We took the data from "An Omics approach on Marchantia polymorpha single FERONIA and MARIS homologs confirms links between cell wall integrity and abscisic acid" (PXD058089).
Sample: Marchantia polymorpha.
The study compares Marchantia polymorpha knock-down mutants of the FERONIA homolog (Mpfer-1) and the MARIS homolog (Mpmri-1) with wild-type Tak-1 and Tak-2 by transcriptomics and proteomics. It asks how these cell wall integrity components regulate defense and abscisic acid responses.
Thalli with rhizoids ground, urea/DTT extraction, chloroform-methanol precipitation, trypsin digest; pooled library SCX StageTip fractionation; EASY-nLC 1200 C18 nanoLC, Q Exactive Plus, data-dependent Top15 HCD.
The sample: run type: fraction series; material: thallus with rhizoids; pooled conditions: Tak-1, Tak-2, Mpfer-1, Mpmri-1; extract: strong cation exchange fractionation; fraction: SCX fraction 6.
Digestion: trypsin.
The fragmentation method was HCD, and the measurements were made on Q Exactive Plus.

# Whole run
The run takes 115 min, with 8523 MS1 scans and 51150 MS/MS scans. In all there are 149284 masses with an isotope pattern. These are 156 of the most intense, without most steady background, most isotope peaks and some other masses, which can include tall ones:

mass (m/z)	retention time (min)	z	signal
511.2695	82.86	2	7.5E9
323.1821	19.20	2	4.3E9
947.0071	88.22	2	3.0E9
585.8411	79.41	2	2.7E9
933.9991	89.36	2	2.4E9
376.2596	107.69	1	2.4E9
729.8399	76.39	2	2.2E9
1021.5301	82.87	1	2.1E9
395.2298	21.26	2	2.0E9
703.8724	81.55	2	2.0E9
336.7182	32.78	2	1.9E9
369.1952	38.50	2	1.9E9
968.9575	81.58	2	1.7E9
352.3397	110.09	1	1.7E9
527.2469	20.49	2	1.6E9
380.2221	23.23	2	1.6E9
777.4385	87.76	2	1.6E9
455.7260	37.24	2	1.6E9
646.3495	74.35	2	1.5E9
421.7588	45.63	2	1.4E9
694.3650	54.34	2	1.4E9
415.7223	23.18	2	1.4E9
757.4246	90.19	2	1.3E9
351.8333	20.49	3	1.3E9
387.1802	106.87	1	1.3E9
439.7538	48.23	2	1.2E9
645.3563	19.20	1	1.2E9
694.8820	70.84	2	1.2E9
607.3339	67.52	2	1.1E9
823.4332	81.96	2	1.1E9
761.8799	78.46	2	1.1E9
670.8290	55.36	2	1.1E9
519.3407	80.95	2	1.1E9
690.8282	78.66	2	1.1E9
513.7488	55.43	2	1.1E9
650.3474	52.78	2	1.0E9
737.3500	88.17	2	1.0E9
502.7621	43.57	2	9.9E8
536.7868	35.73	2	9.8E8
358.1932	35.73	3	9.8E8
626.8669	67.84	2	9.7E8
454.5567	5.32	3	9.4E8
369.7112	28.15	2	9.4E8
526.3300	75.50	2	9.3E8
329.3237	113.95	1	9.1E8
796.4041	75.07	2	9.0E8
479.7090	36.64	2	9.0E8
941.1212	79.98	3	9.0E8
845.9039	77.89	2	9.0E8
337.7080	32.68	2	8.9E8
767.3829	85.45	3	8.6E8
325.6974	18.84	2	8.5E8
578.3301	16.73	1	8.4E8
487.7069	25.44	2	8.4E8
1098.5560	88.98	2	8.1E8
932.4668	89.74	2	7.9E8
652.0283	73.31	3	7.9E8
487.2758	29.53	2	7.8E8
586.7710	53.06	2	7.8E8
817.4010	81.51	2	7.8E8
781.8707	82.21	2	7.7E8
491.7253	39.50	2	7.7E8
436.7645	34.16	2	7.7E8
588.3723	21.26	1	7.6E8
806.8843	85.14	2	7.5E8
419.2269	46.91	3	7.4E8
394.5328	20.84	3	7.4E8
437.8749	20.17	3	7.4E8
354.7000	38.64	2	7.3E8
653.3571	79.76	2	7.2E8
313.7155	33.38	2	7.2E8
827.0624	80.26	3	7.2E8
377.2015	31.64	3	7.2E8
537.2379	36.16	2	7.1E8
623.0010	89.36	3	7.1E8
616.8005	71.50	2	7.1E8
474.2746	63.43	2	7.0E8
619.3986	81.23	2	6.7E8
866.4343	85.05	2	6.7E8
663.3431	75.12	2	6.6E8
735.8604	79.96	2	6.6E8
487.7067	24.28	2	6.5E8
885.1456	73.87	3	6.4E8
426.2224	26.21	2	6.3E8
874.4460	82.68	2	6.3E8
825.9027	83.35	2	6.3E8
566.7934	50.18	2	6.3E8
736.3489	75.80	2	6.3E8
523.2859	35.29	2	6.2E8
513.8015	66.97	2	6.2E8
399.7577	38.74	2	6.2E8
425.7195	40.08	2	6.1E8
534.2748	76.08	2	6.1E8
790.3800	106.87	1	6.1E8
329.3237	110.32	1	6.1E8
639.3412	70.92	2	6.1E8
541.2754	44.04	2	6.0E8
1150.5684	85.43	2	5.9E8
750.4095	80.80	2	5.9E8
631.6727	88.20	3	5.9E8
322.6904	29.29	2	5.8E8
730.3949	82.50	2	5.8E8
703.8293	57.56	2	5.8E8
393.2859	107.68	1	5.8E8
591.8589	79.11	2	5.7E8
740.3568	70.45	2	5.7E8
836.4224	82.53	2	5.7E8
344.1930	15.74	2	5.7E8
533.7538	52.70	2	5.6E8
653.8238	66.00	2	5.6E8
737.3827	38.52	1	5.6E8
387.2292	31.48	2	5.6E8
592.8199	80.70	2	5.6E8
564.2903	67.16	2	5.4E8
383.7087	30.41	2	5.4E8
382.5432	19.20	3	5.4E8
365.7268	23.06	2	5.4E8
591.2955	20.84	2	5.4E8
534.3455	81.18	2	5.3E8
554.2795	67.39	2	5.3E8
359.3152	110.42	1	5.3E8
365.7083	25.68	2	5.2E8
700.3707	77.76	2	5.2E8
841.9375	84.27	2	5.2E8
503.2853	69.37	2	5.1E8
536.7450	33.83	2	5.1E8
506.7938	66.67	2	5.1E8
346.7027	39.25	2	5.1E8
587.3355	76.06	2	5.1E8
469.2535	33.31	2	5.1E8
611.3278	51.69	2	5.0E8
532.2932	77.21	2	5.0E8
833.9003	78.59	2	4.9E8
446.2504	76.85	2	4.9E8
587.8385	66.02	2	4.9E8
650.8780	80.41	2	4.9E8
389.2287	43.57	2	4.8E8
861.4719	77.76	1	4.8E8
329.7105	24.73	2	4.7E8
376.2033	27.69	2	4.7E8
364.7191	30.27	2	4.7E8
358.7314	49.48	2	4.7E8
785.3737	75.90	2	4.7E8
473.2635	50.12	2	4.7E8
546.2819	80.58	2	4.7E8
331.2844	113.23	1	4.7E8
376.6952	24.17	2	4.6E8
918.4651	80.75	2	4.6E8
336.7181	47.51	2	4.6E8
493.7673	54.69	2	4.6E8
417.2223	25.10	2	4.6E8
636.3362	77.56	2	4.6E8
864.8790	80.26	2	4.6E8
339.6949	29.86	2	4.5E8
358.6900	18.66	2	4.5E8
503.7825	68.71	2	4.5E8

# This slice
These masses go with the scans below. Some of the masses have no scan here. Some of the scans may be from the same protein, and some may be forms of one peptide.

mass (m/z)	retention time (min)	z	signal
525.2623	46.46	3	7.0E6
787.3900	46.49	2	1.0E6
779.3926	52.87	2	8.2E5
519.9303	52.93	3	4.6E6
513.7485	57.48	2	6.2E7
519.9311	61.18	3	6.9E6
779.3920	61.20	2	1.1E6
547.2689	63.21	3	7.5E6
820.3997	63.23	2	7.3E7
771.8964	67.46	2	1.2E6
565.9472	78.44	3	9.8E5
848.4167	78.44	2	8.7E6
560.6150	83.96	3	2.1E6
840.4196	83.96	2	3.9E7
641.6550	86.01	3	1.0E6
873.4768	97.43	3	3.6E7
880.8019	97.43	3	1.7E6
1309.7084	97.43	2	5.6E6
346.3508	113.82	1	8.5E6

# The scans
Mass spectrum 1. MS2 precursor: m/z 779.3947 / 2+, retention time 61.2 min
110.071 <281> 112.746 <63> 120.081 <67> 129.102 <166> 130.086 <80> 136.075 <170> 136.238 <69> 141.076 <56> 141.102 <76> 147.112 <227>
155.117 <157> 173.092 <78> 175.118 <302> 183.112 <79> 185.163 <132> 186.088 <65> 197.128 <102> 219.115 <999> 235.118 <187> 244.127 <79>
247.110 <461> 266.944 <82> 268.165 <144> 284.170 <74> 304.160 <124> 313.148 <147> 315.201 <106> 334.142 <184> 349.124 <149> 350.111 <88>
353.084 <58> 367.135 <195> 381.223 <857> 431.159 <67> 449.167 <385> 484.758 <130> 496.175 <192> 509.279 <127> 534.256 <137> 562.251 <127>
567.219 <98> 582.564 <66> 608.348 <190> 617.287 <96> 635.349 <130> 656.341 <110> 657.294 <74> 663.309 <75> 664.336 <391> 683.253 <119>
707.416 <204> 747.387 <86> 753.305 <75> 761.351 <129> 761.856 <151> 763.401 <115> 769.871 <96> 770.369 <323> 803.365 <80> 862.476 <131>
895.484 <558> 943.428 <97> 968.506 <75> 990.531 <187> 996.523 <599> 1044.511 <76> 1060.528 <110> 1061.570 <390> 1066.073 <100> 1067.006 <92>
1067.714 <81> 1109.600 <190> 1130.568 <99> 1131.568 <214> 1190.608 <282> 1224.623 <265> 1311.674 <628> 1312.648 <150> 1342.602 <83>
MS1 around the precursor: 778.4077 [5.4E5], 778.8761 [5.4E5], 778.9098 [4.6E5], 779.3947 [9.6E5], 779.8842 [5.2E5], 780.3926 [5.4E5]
Interpretation: M[Oxidation]VSDLTGMVVQPHK, firm, 99%
Source protein: 2-isopropylmalate synthase (AXG93_1200s1730, A0A176WL07)
Fragment ions: 110.07 = immonium H, 129.10 = y1-H2O+, 130.09 = y1-NH3+, 147.11 = y1+, 183.11 = b2-CH4SO+, 219.12 = a2+, 235.12 = int PH, 247.11 = b2+, 284.17 = y2+, 334.14 = b3+, 381.22 = y3+, 431.16 = b4-H2O+, 449.17 = b4+, 509.28 = y4+, 534.26 = a5+, 562.25 = b5+, 608.35 = y5+, 656.34 = y12++, 707.42 = y6+, 747.39 = precursor-CH4SO++, 895.48 = y8+, 996.52 = y9+, 1109.60 = y10+, 1224.62 = y11+, 1311.67 = y12+

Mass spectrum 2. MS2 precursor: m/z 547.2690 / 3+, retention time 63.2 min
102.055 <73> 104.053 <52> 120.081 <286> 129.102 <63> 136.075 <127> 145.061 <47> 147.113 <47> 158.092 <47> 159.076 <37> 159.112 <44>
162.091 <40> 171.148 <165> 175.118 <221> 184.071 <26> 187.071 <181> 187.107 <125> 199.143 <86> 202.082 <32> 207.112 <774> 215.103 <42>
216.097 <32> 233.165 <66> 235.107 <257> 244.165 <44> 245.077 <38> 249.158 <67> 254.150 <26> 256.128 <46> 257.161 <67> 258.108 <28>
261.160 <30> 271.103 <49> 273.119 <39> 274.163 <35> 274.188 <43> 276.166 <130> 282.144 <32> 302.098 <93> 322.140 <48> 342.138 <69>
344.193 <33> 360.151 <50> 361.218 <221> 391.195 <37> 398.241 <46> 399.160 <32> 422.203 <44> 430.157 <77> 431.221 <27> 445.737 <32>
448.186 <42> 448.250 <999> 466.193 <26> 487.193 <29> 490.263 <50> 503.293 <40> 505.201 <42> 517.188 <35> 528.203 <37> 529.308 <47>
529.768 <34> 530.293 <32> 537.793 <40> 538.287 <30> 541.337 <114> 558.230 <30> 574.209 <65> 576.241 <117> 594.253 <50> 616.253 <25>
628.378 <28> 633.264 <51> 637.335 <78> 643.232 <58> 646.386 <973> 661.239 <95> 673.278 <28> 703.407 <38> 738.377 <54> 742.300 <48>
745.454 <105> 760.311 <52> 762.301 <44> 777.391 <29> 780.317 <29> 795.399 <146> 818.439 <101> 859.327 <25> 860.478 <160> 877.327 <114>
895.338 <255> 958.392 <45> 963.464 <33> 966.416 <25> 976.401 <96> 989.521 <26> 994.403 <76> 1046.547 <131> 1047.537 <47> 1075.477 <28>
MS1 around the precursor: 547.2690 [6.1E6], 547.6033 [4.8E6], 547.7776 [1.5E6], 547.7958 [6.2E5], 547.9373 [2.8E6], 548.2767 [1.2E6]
Interpretation: SFSGSGAGEDVVVSSVR, firm, 99%
Source protein: 2-isopropylmalate synthase (AXG93_1200s1730, A0A176WL07)
Fragment ions: 102.06 = immonium E, 120.08 = immonium F, 145.06 = int SG, 158.09 = y1-NH3+, 159.08 = int GE-CO, 159.11 = int VS-CO, 171.15 = int VV-CO, 175.12 = y1+, 184.07 = int GSG-H2O, 187.07 = int GE, 187.11 = int VS, 199.14 = int VV, 202.08 = int GSG, 207.11 = a2+, 215.10 = int DV, 216.10 = int SGA, 235.11 = b2+, 245.08 = int ED, 257.16 = y2-NH3+, 258.11 = int AGE, 273.12 = int GSGA, 274.16 = y5++, 274.19 = y2+, 302.10 = int GED, 322.14 = b3+, 344.19 = y3-NH3+, 361.22 = y3+, 431.22 = y4-NH3+, 448.19 = b5-H2O+, 448.25 = y4+, 466.19 = b5+, 505.20 = b6-H2O+, 529.31 = y5-H2O+, 530.29 = y5-NH3+, 576.24 = b7-H2O+, 594.25 = b7+, 628.38 = y6-H2O+, 633.26 = b8-H2O+, 646.39 = y6+, 745.45 = y7+, 762.30 = b9-H2O+, 780.32 = b9+, 860.48 = y8+, 877.33 = b10-H2O+, 895.34 = b10+, 966.42 = a11+, 976.40 = b11-H2O+, 989.52 = y9+, 994.40 = b11+, 1046.55 = y10+, 1075.48 = b12-H2O+

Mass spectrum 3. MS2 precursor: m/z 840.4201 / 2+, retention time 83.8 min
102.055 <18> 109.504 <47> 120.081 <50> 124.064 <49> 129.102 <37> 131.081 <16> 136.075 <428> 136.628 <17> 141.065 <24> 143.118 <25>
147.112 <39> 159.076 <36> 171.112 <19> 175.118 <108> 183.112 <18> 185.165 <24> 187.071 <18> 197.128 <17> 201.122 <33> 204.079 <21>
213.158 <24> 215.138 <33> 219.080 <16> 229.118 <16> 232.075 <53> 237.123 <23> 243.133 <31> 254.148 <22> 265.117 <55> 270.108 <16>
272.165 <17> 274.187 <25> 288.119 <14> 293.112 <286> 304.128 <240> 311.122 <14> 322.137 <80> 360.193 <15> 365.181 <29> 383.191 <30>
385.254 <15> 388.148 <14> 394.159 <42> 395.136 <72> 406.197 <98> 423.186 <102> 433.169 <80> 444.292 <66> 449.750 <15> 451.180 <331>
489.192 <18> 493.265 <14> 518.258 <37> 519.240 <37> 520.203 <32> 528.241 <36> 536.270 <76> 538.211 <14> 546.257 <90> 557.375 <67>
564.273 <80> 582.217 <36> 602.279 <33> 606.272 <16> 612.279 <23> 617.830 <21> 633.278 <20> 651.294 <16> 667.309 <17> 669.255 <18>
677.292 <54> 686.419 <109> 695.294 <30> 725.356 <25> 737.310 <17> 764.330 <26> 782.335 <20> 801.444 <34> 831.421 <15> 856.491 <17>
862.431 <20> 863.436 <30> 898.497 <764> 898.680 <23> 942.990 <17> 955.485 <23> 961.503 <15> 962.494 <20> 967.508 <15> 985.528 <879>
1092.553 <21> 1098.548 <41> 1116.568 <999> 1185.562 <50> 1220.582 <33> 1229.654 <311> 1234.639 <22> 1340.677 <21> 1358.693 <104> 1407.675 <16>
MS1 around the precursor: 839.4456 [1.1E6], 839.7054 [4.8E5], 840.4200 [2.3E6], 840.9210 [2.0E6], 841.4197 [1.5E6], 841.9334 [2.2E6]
Interpretation: GTYEIMSPDEIGLVR, firm, 99%
Source protein: 2-isopropylmalate synthase (AXG93_1200s1730, A0A176WL07)
Fragment ions: 102.06 = immonium E, 131.08 = a2+, 136.08 = immonium Y, 141.07 = b2-H2O+, 143.12 = int IG-CO, 159.08 = b2+, 171.11 = int IG, 175.12 = y1+, 185.17 = int LV-CO, 213.16 = int LV, 215.14 = int EI-CO, 219.08 = int MS, 237.12 = int TY-CO, 243.13 = int EI, 265.12 = int TY, 274.19 = y2+, 293.11 = int YE, 304.13 = b3-H2O+, 322.14 = b3+, 394.16 = int TYE, 406.20 = int YEI, 423.19 = a4+, 433.17 = b4-H2O+, 444.29 = y4+, 449.75 = y8++, 451.18 = b4+, 493.27 = y9++, 546.26 = b5-H2O+, 557.38 = y5+, 677.29 = b6-H2O+, 686.42 = y6+, 764.33 = b7-H2O+, 782.34 = b7+, 801.44 = y7+, 898.50 = y8+, 967.51 = y9-H2O+, 985.53 = y9+, 1098.55 = y10-H2O+, 1116.57 = y10+, 1229.65 = y11+, 1340.68 = y12-H2O+, 1358.69 = y12+

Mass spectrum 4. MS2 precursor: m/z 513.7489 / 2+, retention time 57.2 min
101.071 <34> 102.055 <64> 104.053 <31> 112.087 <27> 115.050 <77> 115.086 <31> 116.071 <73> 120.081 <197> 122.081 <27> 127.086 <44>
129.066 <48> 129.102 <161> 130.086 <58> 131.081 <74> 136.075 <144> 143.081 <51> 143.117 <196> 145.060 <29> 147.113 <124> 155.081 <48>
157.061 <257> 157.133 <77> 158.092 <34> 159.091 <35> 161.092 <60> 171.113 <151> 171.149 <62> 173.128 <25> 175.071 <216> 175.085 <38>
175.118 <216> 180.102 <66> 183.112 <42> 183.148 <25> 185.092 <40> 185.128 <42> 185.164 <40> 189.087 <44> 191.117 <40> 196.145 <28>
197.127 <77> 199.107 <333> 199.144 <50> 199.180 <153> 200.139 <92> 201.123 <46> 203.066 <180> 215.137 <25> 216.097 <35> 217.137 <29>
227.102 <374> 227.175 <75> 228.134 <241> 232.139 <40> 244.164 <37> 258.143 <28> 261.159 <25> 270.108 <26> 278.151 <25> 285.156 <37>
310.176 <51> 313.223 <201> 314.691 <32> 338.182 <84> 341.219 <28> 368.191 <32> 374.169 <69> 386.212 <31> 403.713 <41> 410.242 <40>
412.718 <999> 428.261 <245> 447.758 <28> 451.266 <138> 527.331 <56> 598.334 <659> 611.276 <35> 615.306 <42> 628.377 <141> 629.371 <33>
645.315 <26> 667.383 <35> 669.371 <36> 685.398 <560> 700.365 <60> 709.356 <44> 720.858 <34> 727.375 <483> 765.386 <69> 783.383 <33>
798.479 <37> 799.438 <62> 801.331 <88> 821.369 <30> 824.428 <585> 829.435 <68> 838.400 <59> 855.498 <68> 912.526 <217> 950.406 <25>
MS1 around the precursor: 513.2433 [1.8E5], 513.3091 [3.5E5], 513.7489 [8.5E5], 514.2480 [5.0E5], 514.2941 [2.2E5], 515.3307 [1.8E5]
Interpretation: SDPEFLYR, firm, 99%
Source protein: 2-isopropylmalate synthase (AXG93_1200s1730, A0A176WL07)
Fragment ions: 102.06 = immonium E, 112.09 = immonium R-NH3, 120.08 = immonium F, 136.08 = immonium Y, 158.09 = y1-NH3+, 175.07 = a2+, 175.12 = y1+, 203.07 = b2+, 338.18 = y2+, 374.17 = int PEF, 403.71 = y6-H2O++, 412.72 = y6++, 451.27 = y3+, 598.33 = y4+, 727.38 = y5+, 824.43 = y6+

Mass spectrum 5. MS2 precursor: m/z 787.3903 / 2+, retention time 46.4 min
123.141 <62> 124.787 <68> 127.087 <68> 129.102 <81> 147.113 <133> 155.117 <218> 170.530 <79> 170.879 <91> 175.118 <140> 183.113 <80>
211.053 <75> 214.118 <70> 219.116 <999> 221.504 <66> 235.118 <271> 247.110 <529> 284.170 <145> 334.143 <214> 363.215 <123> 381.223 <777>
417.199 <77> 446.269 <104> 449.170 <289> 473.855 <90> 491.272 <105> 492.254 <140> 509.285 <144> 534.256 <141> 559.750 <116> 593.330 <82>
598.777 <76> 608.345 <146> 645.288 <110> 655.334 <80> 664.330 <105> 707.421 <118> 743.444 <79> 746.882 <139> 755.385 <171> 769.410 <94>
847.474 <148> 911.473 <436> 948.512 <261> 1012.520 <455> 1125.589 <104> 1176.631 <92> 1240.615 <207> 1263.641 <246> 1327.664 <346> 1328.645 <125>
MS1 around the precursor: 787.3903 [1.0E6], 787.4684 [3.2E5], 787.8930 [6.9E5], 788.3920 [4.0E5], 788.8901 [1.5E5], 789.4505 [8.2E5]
Relative to scan 1, this peptide measures about 15.99 Da heavier. Recurring here: scan 1's b3+, b4+, y1+, y2+, y3+, y4+, y5+ and y6+. Moved by the same mass: that scan's y8+ to 911.47, y9+ to 1012.52, y10+ to 1125.59, y11+ to 1240.62, y12+ to 1327.66.
Interpretation: M[Oxidation]VSDLTGM[Oxidation]VVQPHK, firm, 99%
Source protein: 2-isopropylmalate synthase (AXG93_1200s1730, A0A176WL07)
Fragment ions: 129.10 = y1-H2O+, 147.11 = y1+, 183.11 = b2-CH4SO+, 219.12 = a2+, 235.12 = int PH, 247.11 = b2+, 284.17 = y2+, 334.14 = b3+, 363.22 = y3-H2O+, 381.22 = y3+, 417.20 = int SDLT, 449.17 = b4+, 491.27 = y4-H2O+, 492.25 = y4-NH3+, 509.29 = y4+, 608.35 = y5+, 645.29 = b6-H2O+, 655.33 = y12-H2O++, 664.33 = y12++, 707.42 = y6+, 755.39 = precursor-CH4SO++, 847.47 = y8-CH4SO+, 911.47 = y8+, 1012.52 = y9+, 1125.59 = y10+, 1176.63 = y11-CH4SO+, 1240.62 = y11+, 1327.66 = y12+

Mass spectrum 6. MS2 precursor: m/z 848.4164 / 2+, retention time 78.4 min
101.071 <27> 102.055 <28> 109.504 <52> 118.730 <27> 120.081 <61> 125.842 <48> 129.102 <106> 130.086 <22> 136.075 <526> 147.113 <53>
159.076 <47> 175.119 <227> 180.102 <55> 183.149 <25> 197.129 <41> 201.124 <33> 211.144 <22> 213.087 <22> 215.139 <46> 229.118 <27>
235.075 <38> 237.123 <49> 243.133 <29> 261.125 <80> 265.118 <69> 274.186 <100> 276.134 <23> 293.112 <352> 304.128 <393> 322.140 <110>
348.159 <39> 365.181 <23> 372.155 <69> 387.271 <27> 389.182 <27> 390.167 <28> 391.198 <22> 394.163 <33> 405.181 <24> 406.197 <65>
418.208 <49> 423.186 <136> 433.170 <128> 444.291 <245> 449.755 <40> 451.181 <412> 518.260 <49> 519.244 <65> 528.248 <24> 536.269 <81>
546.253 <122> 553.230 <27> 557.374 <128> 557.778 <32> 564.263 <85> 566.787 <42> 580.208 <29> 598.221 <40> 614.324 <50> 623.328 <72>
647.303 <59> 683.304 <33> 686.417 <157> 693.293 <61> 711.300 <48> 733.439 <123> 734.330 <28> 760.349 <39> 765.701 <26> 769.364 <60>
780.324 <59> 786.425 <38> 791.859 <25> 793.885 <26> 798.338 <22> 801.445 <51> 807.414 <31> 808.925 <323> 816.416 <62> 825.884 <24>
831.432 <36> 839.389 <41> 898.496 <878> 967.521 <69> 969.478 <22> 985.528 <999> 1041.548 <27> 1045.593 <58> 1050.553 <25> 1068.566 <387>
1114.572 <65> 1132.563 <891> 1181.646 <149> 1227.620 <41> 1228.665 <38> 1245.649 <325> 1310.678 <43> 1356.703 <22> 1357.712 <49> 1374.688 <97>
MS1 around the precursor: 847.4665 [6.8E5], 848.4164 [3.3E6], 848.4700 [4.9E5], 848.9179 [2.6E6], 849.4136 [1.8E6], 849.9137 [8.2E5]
Compared with scan 3, the neutral mass is about 15.99 Da heavier. Shared peaks include that scan's y2+, y4+, y5+, y6+, y7+, y8+, y8++ and y9+. Shifted by that mass: scan 3's b7+ to 798.34, y10+ to 1132.56, y11+ to 1245.65, y12+ to 1374.69.
Interpretation: GTYEIM[Oxidation]SPDEIGLVR, firm, 99%
Source protein: 2-isopropylmalate synthase (AXG93_1200s1730, A0A176WL07)
Fragment ions: 102.06 = immonium E, 136.08 = immonium Y, 159.08 = b2+, 175.12 = y1+, 213.09 = int PD, 215.14 = int EI-CO, 235.08 = int M[Oxidation]S, 237.12 = int TY-CO, 243.13 = int EI, 261.13 = int IM[Oxidation], 265.12 = int TY, 274.19 = y2+, 293.11 = int YE, 304.13 = b3-H2O+, 322.14 = b3+, 348.16 = int IM[Oxidation]S, 372.16 = int EIM[Oxidation]-H2O, 387.27 = y3+, 390.17 = int EIM[Oxidation], 394.16 = int TYE, 406.20 = int YEI, 423.19 = a4+, 433.17 = b4-H2O+, 444.29 = y4+, 449.76 = y8++, 451.18 = b4+, 536.27 = a5+, 546.25 = b5-H2O+, 553.23 = int YEIM[Oxidation], 557.37 = y5+, 557.78 = y10-H2O++, 564.26 = b5+, 566.79 = y10++, 614.32 = y11-H2O++, 623.33 = y11++, 647.30 = b6-CH4SO+, 683.30 = a6+, 686.42 = y6+, 693.29 = b6-H2O+, 711.30 = b6+, 734.33 = b7-CH4SO+, 780.32 = b7-H2O+, 798.34 = b7+, 801.45 = y7+, 816.42 = precursor-CH4SO++, 898.50 = y8+, 967.52 = y9-H2O+, 985.53 = y9+, 1068.57 = y10-CH4SO+, 1132.56 = y10+, 1181.65 = y11-CH4SO+, 1245.65 = y11+, 1374.69 = y12+

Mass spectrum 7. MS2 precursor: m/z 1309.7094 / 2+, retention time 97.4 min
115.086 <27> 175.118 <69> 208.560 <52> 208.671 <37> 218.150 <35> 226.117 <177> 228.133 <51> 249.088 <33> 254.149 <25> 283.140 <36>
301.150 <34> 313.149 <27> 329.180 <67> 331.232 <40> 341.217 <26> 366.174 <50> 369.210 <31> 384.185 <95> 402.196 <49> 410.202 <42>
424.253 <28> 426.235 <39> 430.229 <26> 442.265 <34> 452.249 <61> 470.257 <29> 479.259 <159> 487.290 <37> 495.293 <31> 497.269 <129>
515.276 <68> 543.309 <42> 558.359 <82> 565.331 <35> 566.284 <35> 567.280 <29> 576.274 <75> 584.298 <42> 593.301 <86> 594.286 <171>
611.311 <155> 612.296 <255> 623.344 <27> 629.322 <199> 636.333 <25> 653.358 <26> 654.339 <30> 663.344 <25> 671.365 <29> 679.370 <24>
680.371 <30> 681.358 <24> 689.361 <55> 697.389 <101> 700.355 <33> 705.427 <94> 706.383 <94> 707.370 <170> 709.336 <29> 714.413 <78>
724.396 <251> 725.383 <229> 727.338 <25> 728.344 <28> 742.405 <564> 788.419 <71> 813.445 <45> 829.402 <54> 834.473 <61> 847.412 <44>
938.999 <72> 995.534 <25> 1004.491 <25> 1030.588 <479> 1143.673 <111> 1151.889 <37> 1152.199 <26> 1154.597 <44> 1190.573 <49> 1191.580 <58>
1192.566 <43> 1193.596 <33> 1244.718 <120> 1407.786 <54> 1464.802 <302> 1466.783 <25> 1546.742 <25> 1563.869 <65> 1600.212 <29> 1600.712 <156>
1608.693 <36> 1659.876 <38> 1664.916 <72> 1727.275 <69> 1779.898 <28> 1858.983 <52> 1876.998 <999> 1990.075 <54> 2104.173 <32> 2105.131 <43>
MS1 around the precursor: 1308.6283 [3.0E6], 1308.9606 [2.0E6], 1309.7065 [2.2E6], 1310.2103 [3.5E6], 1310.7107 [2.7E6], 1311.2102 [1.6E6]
Interpretation: AGATTLNIPDTVGYTLPVEFGGLIAK, firm, 99%
Source protein: 2-isopropylmalate synthase (AXG93_1200s1730, A0A176WL07)
Fragment ions: 218.15 = y2+, 228.13 = int LN, 283.14 = b4-H2O+, 301.15 = b4+, 329.18 = int TLN, 331.23 = y3+, 341.22 = int LNI, 384.19 = b5-H2O+, 402.20 = b5+, 430.23 = int TTLN, 442.27 = int TLNI, 497.27 = b6-H2O+, 515.28 = b6+, 558.36 = y6+, 611.31 = b7-H2O+, 612.30 = b7-NH3+, 629.32 = b7+, 705.43 = y7+, 714.41 = a8+, 724.40 = b8-H2O+, 725.38 = b8-NH3+, 742.41 = b8+, 834.47 = y8+, 939.00 = y18++, 995.53 = y19++, 1030.59 = y10+, 1143.67 = y11+, 1154.60 = b12+, 1193.60 = b13-H2O+, 1244.72 = y12+, 1407.79 = y13+, 1464.80 = y14+, 1563.87 = y15+, 1664.92 = y16+, 1858.98 = y18-H2O+, 1877.00 = y18+, 1990.08 = y19+

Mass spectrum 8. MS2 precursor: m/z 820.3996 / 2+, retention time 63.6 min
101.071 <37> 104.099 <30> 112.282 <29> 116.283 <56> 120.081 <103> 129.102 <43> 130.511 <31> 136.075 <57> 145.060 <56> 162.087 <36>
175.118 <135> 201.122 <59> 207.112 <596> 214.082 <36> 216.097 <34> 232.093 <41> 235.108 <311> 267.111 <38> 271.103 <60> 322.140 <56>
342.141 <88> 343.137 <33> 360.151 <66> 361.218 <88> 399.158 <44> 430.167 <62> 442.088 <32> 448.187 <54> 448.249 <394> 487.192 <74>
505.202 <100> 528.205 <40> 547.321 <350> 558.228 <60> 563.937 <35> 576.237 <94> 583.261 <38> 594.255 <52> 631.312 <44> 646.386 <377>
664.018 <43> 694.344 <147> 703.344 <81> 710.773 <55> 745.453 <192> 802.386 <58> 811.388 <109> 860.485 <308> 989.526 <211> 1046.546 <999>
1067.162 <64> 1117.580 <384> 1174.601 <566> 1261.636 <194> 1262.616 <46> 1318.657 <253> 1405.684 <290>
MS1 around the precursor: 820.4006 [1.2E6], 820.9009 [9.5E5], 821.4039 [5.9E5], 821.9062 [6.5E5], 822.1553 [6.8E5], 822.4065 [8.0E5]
Same neutral mass as scan 2, in a different charge state and at about the same time. Shared peaks include scan 2's y1+, y3+, y4+, y6+, y7+, y8+, y9+ and y10+.
Interpretation: SFSGSGAGEDVVVSSVR, firm, 99%
Source protein: 2-isopropylmalate synthase (AXG93_1200s1730, A0A176WL07)
Fragment ions: 120.08 = immonium F, 145.06 = int SG, 175.12 = y1+, 207.11 = a2+, 214.08 = int SGS-H2O, 216.10 = int SGA, 232.09 = int SGS, 235.11 = b2+, 322.14 = b3+, 361.22 = y3+, 448.19 = b5-H2O+, 448.25 = y4+, 505.20 = b6-H2O+, 547.32 = y5+, 576.24 = b7-H2O+, 594.26 = b7+, 631.31 = y13++, 646.39 = y6+, 694.34 = y15-H2O++, 703.34 = y15++, 745.45 = y7+, 811.39 = precursor-H2O++, 860.49 = y8+, 989.53 = y9+, 1046.55 = y10+, 1117.58 = y11+, 1174.60 = y12+, 1261.64 = y13+, 1318.66 = y14+, 1405.68 = y15+

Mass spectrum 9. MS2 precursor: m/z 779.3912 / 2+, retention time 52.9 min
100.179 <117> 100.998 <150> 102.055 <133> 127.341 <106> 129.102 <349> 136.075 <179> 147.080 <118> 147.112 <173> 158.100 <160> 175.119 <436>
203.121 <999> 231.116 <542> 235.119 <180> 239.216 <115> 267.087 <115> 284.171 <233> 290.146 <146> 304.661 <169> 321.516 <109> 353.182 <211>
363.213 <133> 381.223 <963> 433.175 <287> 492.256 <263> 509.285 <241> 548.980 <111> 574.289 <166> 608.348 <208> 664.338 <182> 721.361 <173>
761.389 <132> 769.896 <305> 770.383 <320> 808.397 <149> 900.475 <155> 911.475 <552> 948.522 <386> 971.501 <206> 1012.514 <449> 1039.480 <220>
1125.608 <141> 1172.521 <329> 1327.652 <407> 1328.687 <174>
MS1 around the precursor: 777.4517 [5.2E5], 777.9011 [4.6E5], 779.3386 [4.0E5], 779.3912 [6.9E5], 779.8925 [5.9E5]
Same precursor as scan 1, but 8 min earlier. A modification may sit on another residue here, which would move the fragments between the two sites. Shared peaks include scan 1's y1+, y2+, y3+, y4+ and y5+.
Interpretation: MVSDLTGM[Oxidation]VVQPHK, firm, 99%
Source protein: 2-isopropylmalate synthase (AXG93_1200s1730, A0A176WL07)
Fragment ions: 129.10 = y1-H2O+, 147.11 = y1+, 203.12 = a2+, 231.12 = b2+, 235.12 = int PH, 284.17 = y2+, 363.21 = y3-H2O+, 381.22 = y3+, 433.18 = b4+, 492.26 = y4-NH3+, 509.29 = y4+, 608.35 = y5+, 664.34 = y12++, 770.38 = precursor-H2O++, 911.48 = y8+, 948.52 = y9-CH4SO+, 1012.51 = y9+, 1125.61 = y10+, 1327.65 = y12+

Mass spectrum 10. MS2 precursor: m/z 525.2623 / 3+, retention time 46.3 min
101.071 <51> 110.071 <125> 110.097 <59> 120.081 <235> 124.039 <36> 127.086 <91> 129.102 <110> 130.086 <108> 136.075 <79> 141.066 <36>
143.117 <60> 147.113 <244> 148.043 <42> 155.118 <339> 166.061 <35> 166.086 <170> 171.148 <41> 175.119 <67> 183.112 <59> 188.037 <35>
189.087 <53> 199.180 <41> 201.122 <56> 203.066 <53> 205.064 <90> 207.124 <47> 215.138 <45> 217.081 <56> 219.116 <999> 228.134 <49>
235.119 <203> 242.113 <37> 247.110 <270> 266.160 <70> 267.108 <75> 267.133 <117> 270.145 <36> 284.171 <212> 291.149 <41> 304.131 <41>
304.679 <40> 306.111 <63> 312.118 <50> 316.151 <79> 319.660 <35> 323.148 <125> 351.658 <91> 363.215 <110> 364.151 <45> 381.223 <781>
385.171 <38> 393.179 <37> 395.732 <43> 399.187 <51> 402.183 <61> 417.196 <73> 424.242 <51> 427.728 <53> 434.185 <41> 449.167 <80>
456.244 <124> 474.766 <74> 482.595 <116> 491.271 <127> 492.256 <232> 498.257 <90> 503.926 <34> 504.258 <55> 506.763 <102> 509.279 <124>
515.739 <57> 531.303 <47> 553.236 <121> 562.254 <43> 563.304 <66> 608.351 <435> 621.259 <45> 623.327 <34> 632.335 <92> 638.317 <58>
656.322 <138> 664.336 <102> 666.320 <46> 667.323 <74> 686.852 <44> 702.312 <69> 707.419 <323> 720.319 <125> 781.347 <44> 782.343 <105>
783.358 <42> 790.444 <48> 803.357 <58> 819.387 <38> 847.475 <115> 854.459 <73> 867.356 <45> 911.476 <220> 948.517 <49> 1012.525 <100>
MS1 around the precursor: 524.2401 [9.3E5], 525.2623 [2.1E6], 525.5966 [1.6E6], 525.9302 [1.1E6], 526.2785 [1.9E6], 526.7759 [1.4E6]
The same neutral mass as scan 5, in a different charge state and at about the same time. The peaks in common include scan 5's y2+, y3+, y4+, y5+, y6+, y8+, y9+ and y12++.
Interpretation: M[Oxidation]VSDLTGM[Oxidation]VVQPHK, firm, 99%
Source protein: 2-isopropylmalate synthase (AXG93_1200s1730, A0A176WL07)
Fragment ions: 101.07 = immonium Q, 110.07 = immonium H, 129.10 = y1-H2O+, 130.09 = y1-NH3+, 147.11 = y1+, 183.11 = b2-CH4SO+, 203.07 = int SD, 205.06 = int GM[Oxidation], 207.12 = int PH-CO, 215.14 = int LT, 219.12 = a2+, 228.13 = int VQ, 235.12 = int PH, 247.11 = b2+, 266.16 = y2-H2O+, 270.15 = b3-CH4SO+, 284.17 = y2+, 304.13 = int GM[Oxidation]V, 304.68 = y5++, 306.11 = int TGM[Oxidation], 316.15 = int SDL, 363.22 = y3-H2O+, 381.22 = y3+, 385.17 = b4-CH4SO+, 395.73 = y7-CH4SO++, 417.20 = int SDLT, 424.24 = y8-CH4SO++, 427.73 = y7++, 449.17 = b4+, 456.24 = y8++, 474.77 = y9-CH4SO++, 491.27 = y4-H2O+, 492.26 = y4-NH3+, 498.26 = y9-NH3++, 503.93 = precursor-CH4SO+++, 504.26 = precursor-CH4SO+++ iso1, 506.76 = y9++, 509.28 = y4+, 531.30 = y10-CH4SO++, 562.25 = b5+, 563.30 = y10++, 608.35 = y5+, 632.34 = y12-CH4SO++, 656.32 = b7-CH4SO+, 664.34 = y12++, 702.31 = b7-H2O+, 707.42 = y6+, 720.32 = b7+, 803.36 = b8-CH4SO+, 847.48 = y8-CH4SO+, 854.46 = y7+, 867.36 = b8+, 911.48 = y8+, 1012.53 = y9+

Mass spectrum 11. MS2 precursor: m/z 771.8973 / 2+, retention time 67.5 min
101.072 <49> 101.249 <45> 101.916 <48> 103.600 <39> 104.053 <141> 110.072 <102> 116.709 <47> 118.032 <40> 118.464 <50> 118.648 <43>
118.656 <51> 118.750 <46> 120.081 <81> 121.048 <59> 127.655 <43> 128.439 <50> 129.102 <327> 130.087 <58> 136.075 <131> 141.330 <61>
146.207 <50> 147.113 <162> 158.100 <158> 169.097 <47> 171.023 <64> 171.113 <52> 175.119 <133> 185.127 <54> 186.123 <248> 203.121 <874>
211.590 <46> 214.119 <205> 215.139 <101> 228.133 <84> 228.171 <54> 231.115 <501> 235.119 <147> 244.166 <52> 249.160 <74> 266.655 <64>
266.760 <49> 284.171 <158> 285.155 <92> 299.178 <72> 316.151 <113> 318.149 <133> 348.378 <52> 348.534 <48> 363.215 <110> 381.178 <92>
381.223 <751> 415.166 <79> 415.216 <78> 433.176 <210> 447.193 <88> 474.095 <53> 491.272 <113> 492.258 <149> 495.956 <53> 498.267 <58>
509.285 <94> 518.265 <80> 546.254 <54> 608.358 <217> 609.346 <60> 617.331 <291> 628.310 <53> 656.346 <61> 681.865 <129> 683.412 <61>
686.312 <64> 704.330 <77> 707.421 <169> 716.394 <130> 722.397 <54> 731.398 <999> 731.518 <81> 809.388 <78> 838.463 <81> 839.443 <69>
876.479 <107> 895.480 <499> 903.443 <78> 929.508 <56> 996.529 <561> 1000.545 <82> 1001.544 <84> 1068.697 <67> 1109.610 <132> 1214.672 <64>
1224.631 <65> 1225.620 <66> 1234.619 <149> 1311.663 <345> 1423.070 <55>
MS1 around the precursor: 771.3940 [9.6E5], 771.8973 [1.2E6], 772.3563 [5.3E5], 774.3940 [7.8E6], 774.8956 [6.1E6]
Interpretation: MVSDLTGMVVQPHK at M+1, firm, 99%
Source protein: 2-isopropylmalate synthase (AXG93_1200s1730, A0A176WL07)
Fragment ions: 101.07 = immonium Q, 104.05 = immonium M, 110.07 = immonium H, 129.10 = y1-H2O+, 130.09 = y1-NH3+, 147.11 = y1+, 203.12 = a2+, 215.14 = int LT, 228.13 = int VQ, 231.12 = b2+, 235.12 = int PH, 284.17 = y2+, 316.15 = int SDL, 318.15 = b3+, 363.22 = y3-H2O+, 381.22 = y3+, 415.17 = b4-H2O+, 415.22 = int VSDL, 433.18 = b4+, 491.27 = y4-H2O+, 492.26 = y4-NH3+, 509.29 = y4+, 518.27 = a5+, 546.25 = b5+, 608.36 = y5+, 656.35 = y12++, 686.31 = b7-H2O+, 704.33 = b7+, 707.42 = y6+, 838.46 = y7+, 895.48 = y8+, 996.53 = y9+, 1109.61 = y10+, 1224.63 = y11+, 1311.66 = y12+

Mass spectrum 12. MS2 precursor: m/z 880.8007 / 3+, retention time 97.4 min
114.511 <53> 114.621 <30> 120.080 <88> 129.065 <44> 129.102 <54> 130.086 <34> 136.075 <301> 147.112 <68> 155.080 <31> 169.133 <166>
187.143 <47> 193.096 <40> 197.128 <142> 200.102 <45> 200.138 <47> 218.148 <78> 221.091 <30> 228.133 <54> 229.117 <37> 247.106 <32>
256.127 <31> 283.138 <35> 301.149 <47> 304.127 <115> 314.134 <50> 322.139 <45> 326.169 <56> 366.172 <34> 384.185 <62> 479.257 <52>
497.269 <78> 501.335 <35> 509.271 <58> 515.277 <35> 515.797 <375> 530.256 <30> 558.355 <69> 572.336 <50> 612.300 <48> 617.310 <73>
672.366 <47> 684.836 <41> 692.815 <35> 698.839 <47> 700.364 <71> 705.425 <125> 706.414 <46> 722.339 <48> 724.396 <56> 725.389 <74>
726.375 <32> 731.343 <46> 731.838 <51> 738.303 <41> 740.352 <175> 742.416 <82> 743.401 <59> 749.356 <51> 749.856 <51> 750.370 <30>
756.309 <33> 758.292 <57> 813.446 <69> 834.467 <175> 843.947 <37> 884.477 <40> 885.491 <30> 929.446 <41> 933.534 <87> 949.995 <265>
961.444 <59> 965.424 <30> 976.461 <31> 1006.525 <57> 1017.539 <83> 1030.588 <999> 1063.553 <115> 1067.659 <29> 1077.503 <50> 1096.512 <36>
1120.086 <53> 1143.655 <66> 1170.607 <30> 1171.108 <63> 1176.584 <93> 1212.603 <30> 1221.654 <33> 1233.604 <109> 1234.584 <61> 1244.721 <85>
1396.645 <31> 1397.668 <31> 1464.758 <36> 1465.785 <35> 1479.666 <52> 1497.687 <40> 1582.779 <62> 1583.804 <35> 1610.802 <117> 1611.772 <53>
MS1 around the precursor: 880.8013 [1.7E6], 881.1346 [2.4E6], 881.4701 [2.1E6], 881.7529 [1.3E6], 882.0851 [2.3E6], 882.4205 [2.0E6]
Compared with scan 7, this peptide measures about 21.98 Da heavier. Recurring here: that scan's b8+, y2+, y6+, y7+, y8+, y10+, y11+ and y12+. Shifted by that mass, divided by the ion's charge: scan 7's b12+ to 1176.58, y18++ to 950.00, y19++ to 1006.53.
Interpretation: AGATTLNIPDTVGYTLPVEFGGLIAK and a sodium ion in place of a proton (+21.982 Da), position not fixed by the fragments, good, 90%
Source protein: 2-isopropylmalate synthase (AXG93_1200s1730, A0A176WL07)
Fragment ions: 120.08 = immonium F, 129.07 = b2+, 129.10 = y1-H2O+, 130.09 = y1-NH3+, 136.08 = immonium Y, 147.11 = y1+, 169.13 = int PV-CO, 193.10 = int GY-CO, 197.13 = int PV, 200.10 = b3+, 200.14 = y2-H2O+, 218.15 = y2+, 221.09 = int GY, 228.13 = int LN, 229.12 = int VE, 283.14 = b4-H2O+, 301.15 = b4+, 304.13 = int GYT-H2O, 322.14 = int GYT, 326.17 = int PVE, 384.19 = b5-H2O+, 497.27 = b6-H2O+, 501.34 = y5+, 515.28 = b6+, 515.80 = y10++, 530.26 = int PVEFG, 558.36 = y6+, 572.34 = y11++, 612.30 = b7-NH3+, 705.43 = y7+, 724.40 = b8-H2O+, 725.39 = b8-NH3+, 742.42 = b8+, 834.47 = y8+, 933.53 = y9+, 950.00 = y18++, 976.46 = b10+, 1006.53 = y19++, 1030.59 = y10+, 1063.55 = y20++, 1077.50 = b11+, 1120.09 = y21++, 1143.66 = y11+, 1170.61 = y22++, 1171.11 = y22++ iso1, 1176.58 = b12+, 1233.60 = b13+, 1244.72 = y12+, 1396.65 = b14+, 1497.69 = b15+, 1610.80 = b16+

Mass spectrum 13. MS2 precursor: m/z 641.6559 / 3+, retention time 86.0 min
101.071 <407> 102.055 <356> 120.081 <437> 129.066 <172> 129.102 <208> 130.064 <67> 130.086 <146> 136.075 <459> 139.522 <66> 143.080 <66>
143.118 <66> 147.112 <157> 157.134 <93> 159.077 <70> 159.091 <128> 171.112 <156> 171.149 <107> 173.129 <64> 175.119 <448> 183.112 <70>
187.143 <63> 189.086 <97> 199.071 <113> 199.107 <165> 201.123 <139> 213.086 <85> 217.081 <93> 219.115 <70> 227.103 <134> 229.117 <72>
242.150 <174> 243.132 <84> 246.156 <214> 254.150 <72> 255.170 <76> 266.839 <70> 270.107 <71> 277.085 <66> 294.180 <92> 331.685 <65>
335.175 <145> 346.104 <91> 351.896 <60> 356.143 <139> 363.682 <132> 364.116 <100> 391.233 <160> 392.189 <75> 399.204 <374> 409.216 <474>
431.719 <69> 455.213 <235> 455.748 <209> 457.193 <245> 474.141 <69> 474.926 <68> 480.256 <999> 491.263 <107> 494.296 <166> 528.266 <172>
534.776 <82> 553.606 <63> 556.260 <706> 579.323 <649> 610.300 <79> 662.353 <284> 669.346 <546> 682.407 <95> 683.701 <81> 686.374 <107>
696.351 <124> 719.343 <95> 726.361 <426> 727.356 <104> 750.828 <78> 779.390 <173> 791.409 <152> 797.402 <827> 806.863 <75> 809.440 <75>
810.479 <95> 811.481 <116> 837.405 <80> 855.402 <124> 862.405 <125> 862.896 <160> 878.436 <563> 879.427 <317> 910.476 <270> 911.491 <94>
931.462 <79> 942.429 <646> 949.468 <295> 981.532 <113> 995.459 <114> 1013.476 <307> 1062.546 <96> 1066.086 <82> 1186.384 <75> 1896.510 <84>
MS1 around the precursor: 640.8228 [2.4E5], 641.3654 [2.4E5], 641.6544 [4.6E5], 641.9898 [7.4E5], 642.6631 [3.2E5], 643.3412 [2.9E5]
Interpretation: TPEEVIQIASEM[Oxidation]VAYAR, firm, 98%
Source protein: 2-isopropylmalate synthase (AXG93_1200s1730, A0A176WL07)
Fragment ions: 101.07 = immonium Q, 102.06 = immonium E, 136.08 = immonium Y, 159.08 = int AS, 171.11 = a2+, 175.12 = y1+, 189.09 = int SE-CO, 199.07 = int SE-H2O, 199.11 = b2+, 201.12 = int EV-CO, 217.08 = int SE, 227.10 = int PE, 229.12 = int EV, 242.15 = int IQ, 246.16 = y2+, 277.09 = int EM[Oxidation], 331.69 = y6-CH4SO++, 346.10 = int SEM[Oxidation]-H2O, 356.14 = int PEE, 363.68 = y6++, 364.12 = int SEM[Oxidation], 392.19 = y3-NH3+, 409.22 = y3+, 455.21 = int PEEV, 457.19 = b4+, 480.26 = y4+, 528.27 = a5+, 556.26 = b5+, 579.32 = y5+, 669.35 = b6+, 696.35 = int PEEVIQ, 726.36 = y6+, 779.39 = b7-H2O+, 791.41 = y7-CH4SO+, 797.40 = b7+, 855.40 = y7+, 878.44 = y8-CH4SO+, 910.48 = b8+, 942.43 = y8+, 949.47 = y9-CH4SO+, 981.53 = b9+, 995.46 = y9-H2O+, 1013.48 = y9+

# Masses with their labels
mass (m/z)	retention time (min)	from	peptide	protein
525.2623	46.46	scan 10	M[Oxidation]VSDLTGM[Oxidation]VVQPHK	2-isopropylmalate synthase (A0A176WL07)
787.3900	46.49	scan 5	M[Oxidation]VSDLTGM[Oxidation]VVQPHK	2-isopropylmalate synthase (A0A176WL07)
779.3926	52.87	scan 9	MVSDLTGM[Oxidation]VVQPHK	2-isopropylmalate synthase (A0A176WL07)
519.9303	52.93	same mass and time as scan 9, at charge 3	MVSDLTGM[Oxidation]VVQPHK	2-isopropylmalate synthase (A0A176WL07)
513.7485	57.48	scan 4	SDPEFLYR	2-isopropylmalate synthase (A0A176WL07)
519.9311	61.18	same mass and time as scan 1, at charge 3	M[Oxidation]VSDLTGMVVQPHK	2-isopropylmalate synthase (A0A176WL07)
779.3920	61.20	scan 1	M[Oxidation]VSDLTGMVVQPHK	2-isopropylmalate synthase (A0A176WL07)
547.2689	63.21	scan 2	SFSGSGAGEDVVVSSVR	2-isopropylmalate synthase (A0A176WL07)
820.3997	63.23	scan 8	SFSGSGAGEDVVVSSVR	2-isopropylmalate synthase (A0A176WL07)
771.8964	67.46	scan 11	MVSDLTGMVVQPHK at M+1	2-isopropylmalate synthase (A0A176WL07)
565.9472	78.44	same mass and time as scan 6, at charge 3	GTYEIM[Oxidation]SPDEIGLVR	2-isopropylmalate synthase (A0A176WL07)
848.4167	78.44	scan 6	GTYEIM[Oxidation]SPDEIGLVR	2-isopropylmalate synthase (A0A176WL07)
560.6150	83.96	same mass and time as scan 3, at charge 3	GTYEIMSPDEIGLVR	2-isopropylmalate synthase (A0A176WL07)
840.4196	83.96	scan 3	GTYEIMSPDEIGLVR	2-isopropylmalate synthase (A0A176WL07)
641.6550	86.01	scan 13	TPEEVIQIASEM[Oxidation]VAYAR	2-isopropylmalate synthase (A0A176WL07)
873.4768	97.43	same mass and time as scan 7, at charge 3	AGATTLNIPDTVGYTLPVEFGGLIAK	2-isopropylmalate synthase (A0A176WL07)
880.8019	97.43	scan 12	AGATTLNIPDTVGYTLPVEFGGLIAK + a sodium ion in place of a proton (+21.982 Da) (site open)	2-isopropylmalate synthase (A0A176WL07)
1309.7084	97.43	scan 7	AGATTLNIPDTVGYTLPVEFGGLIAK	2-isopropylmalate synthase (A0A176WL07)
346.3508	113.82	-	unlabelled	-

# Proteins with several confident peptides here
- Scans 1, 2, 3, 4, 5, 6, 7, 8, 9, 10, 11, 12 and 13: 6 peptides of 2-isopropylmalate synthase (AXG93_1200s1730, A0A176WL07). These scans cover residues 216-232, 249-256, 264-289, 377-390, 414-428 and 596-612 of its 643 residues.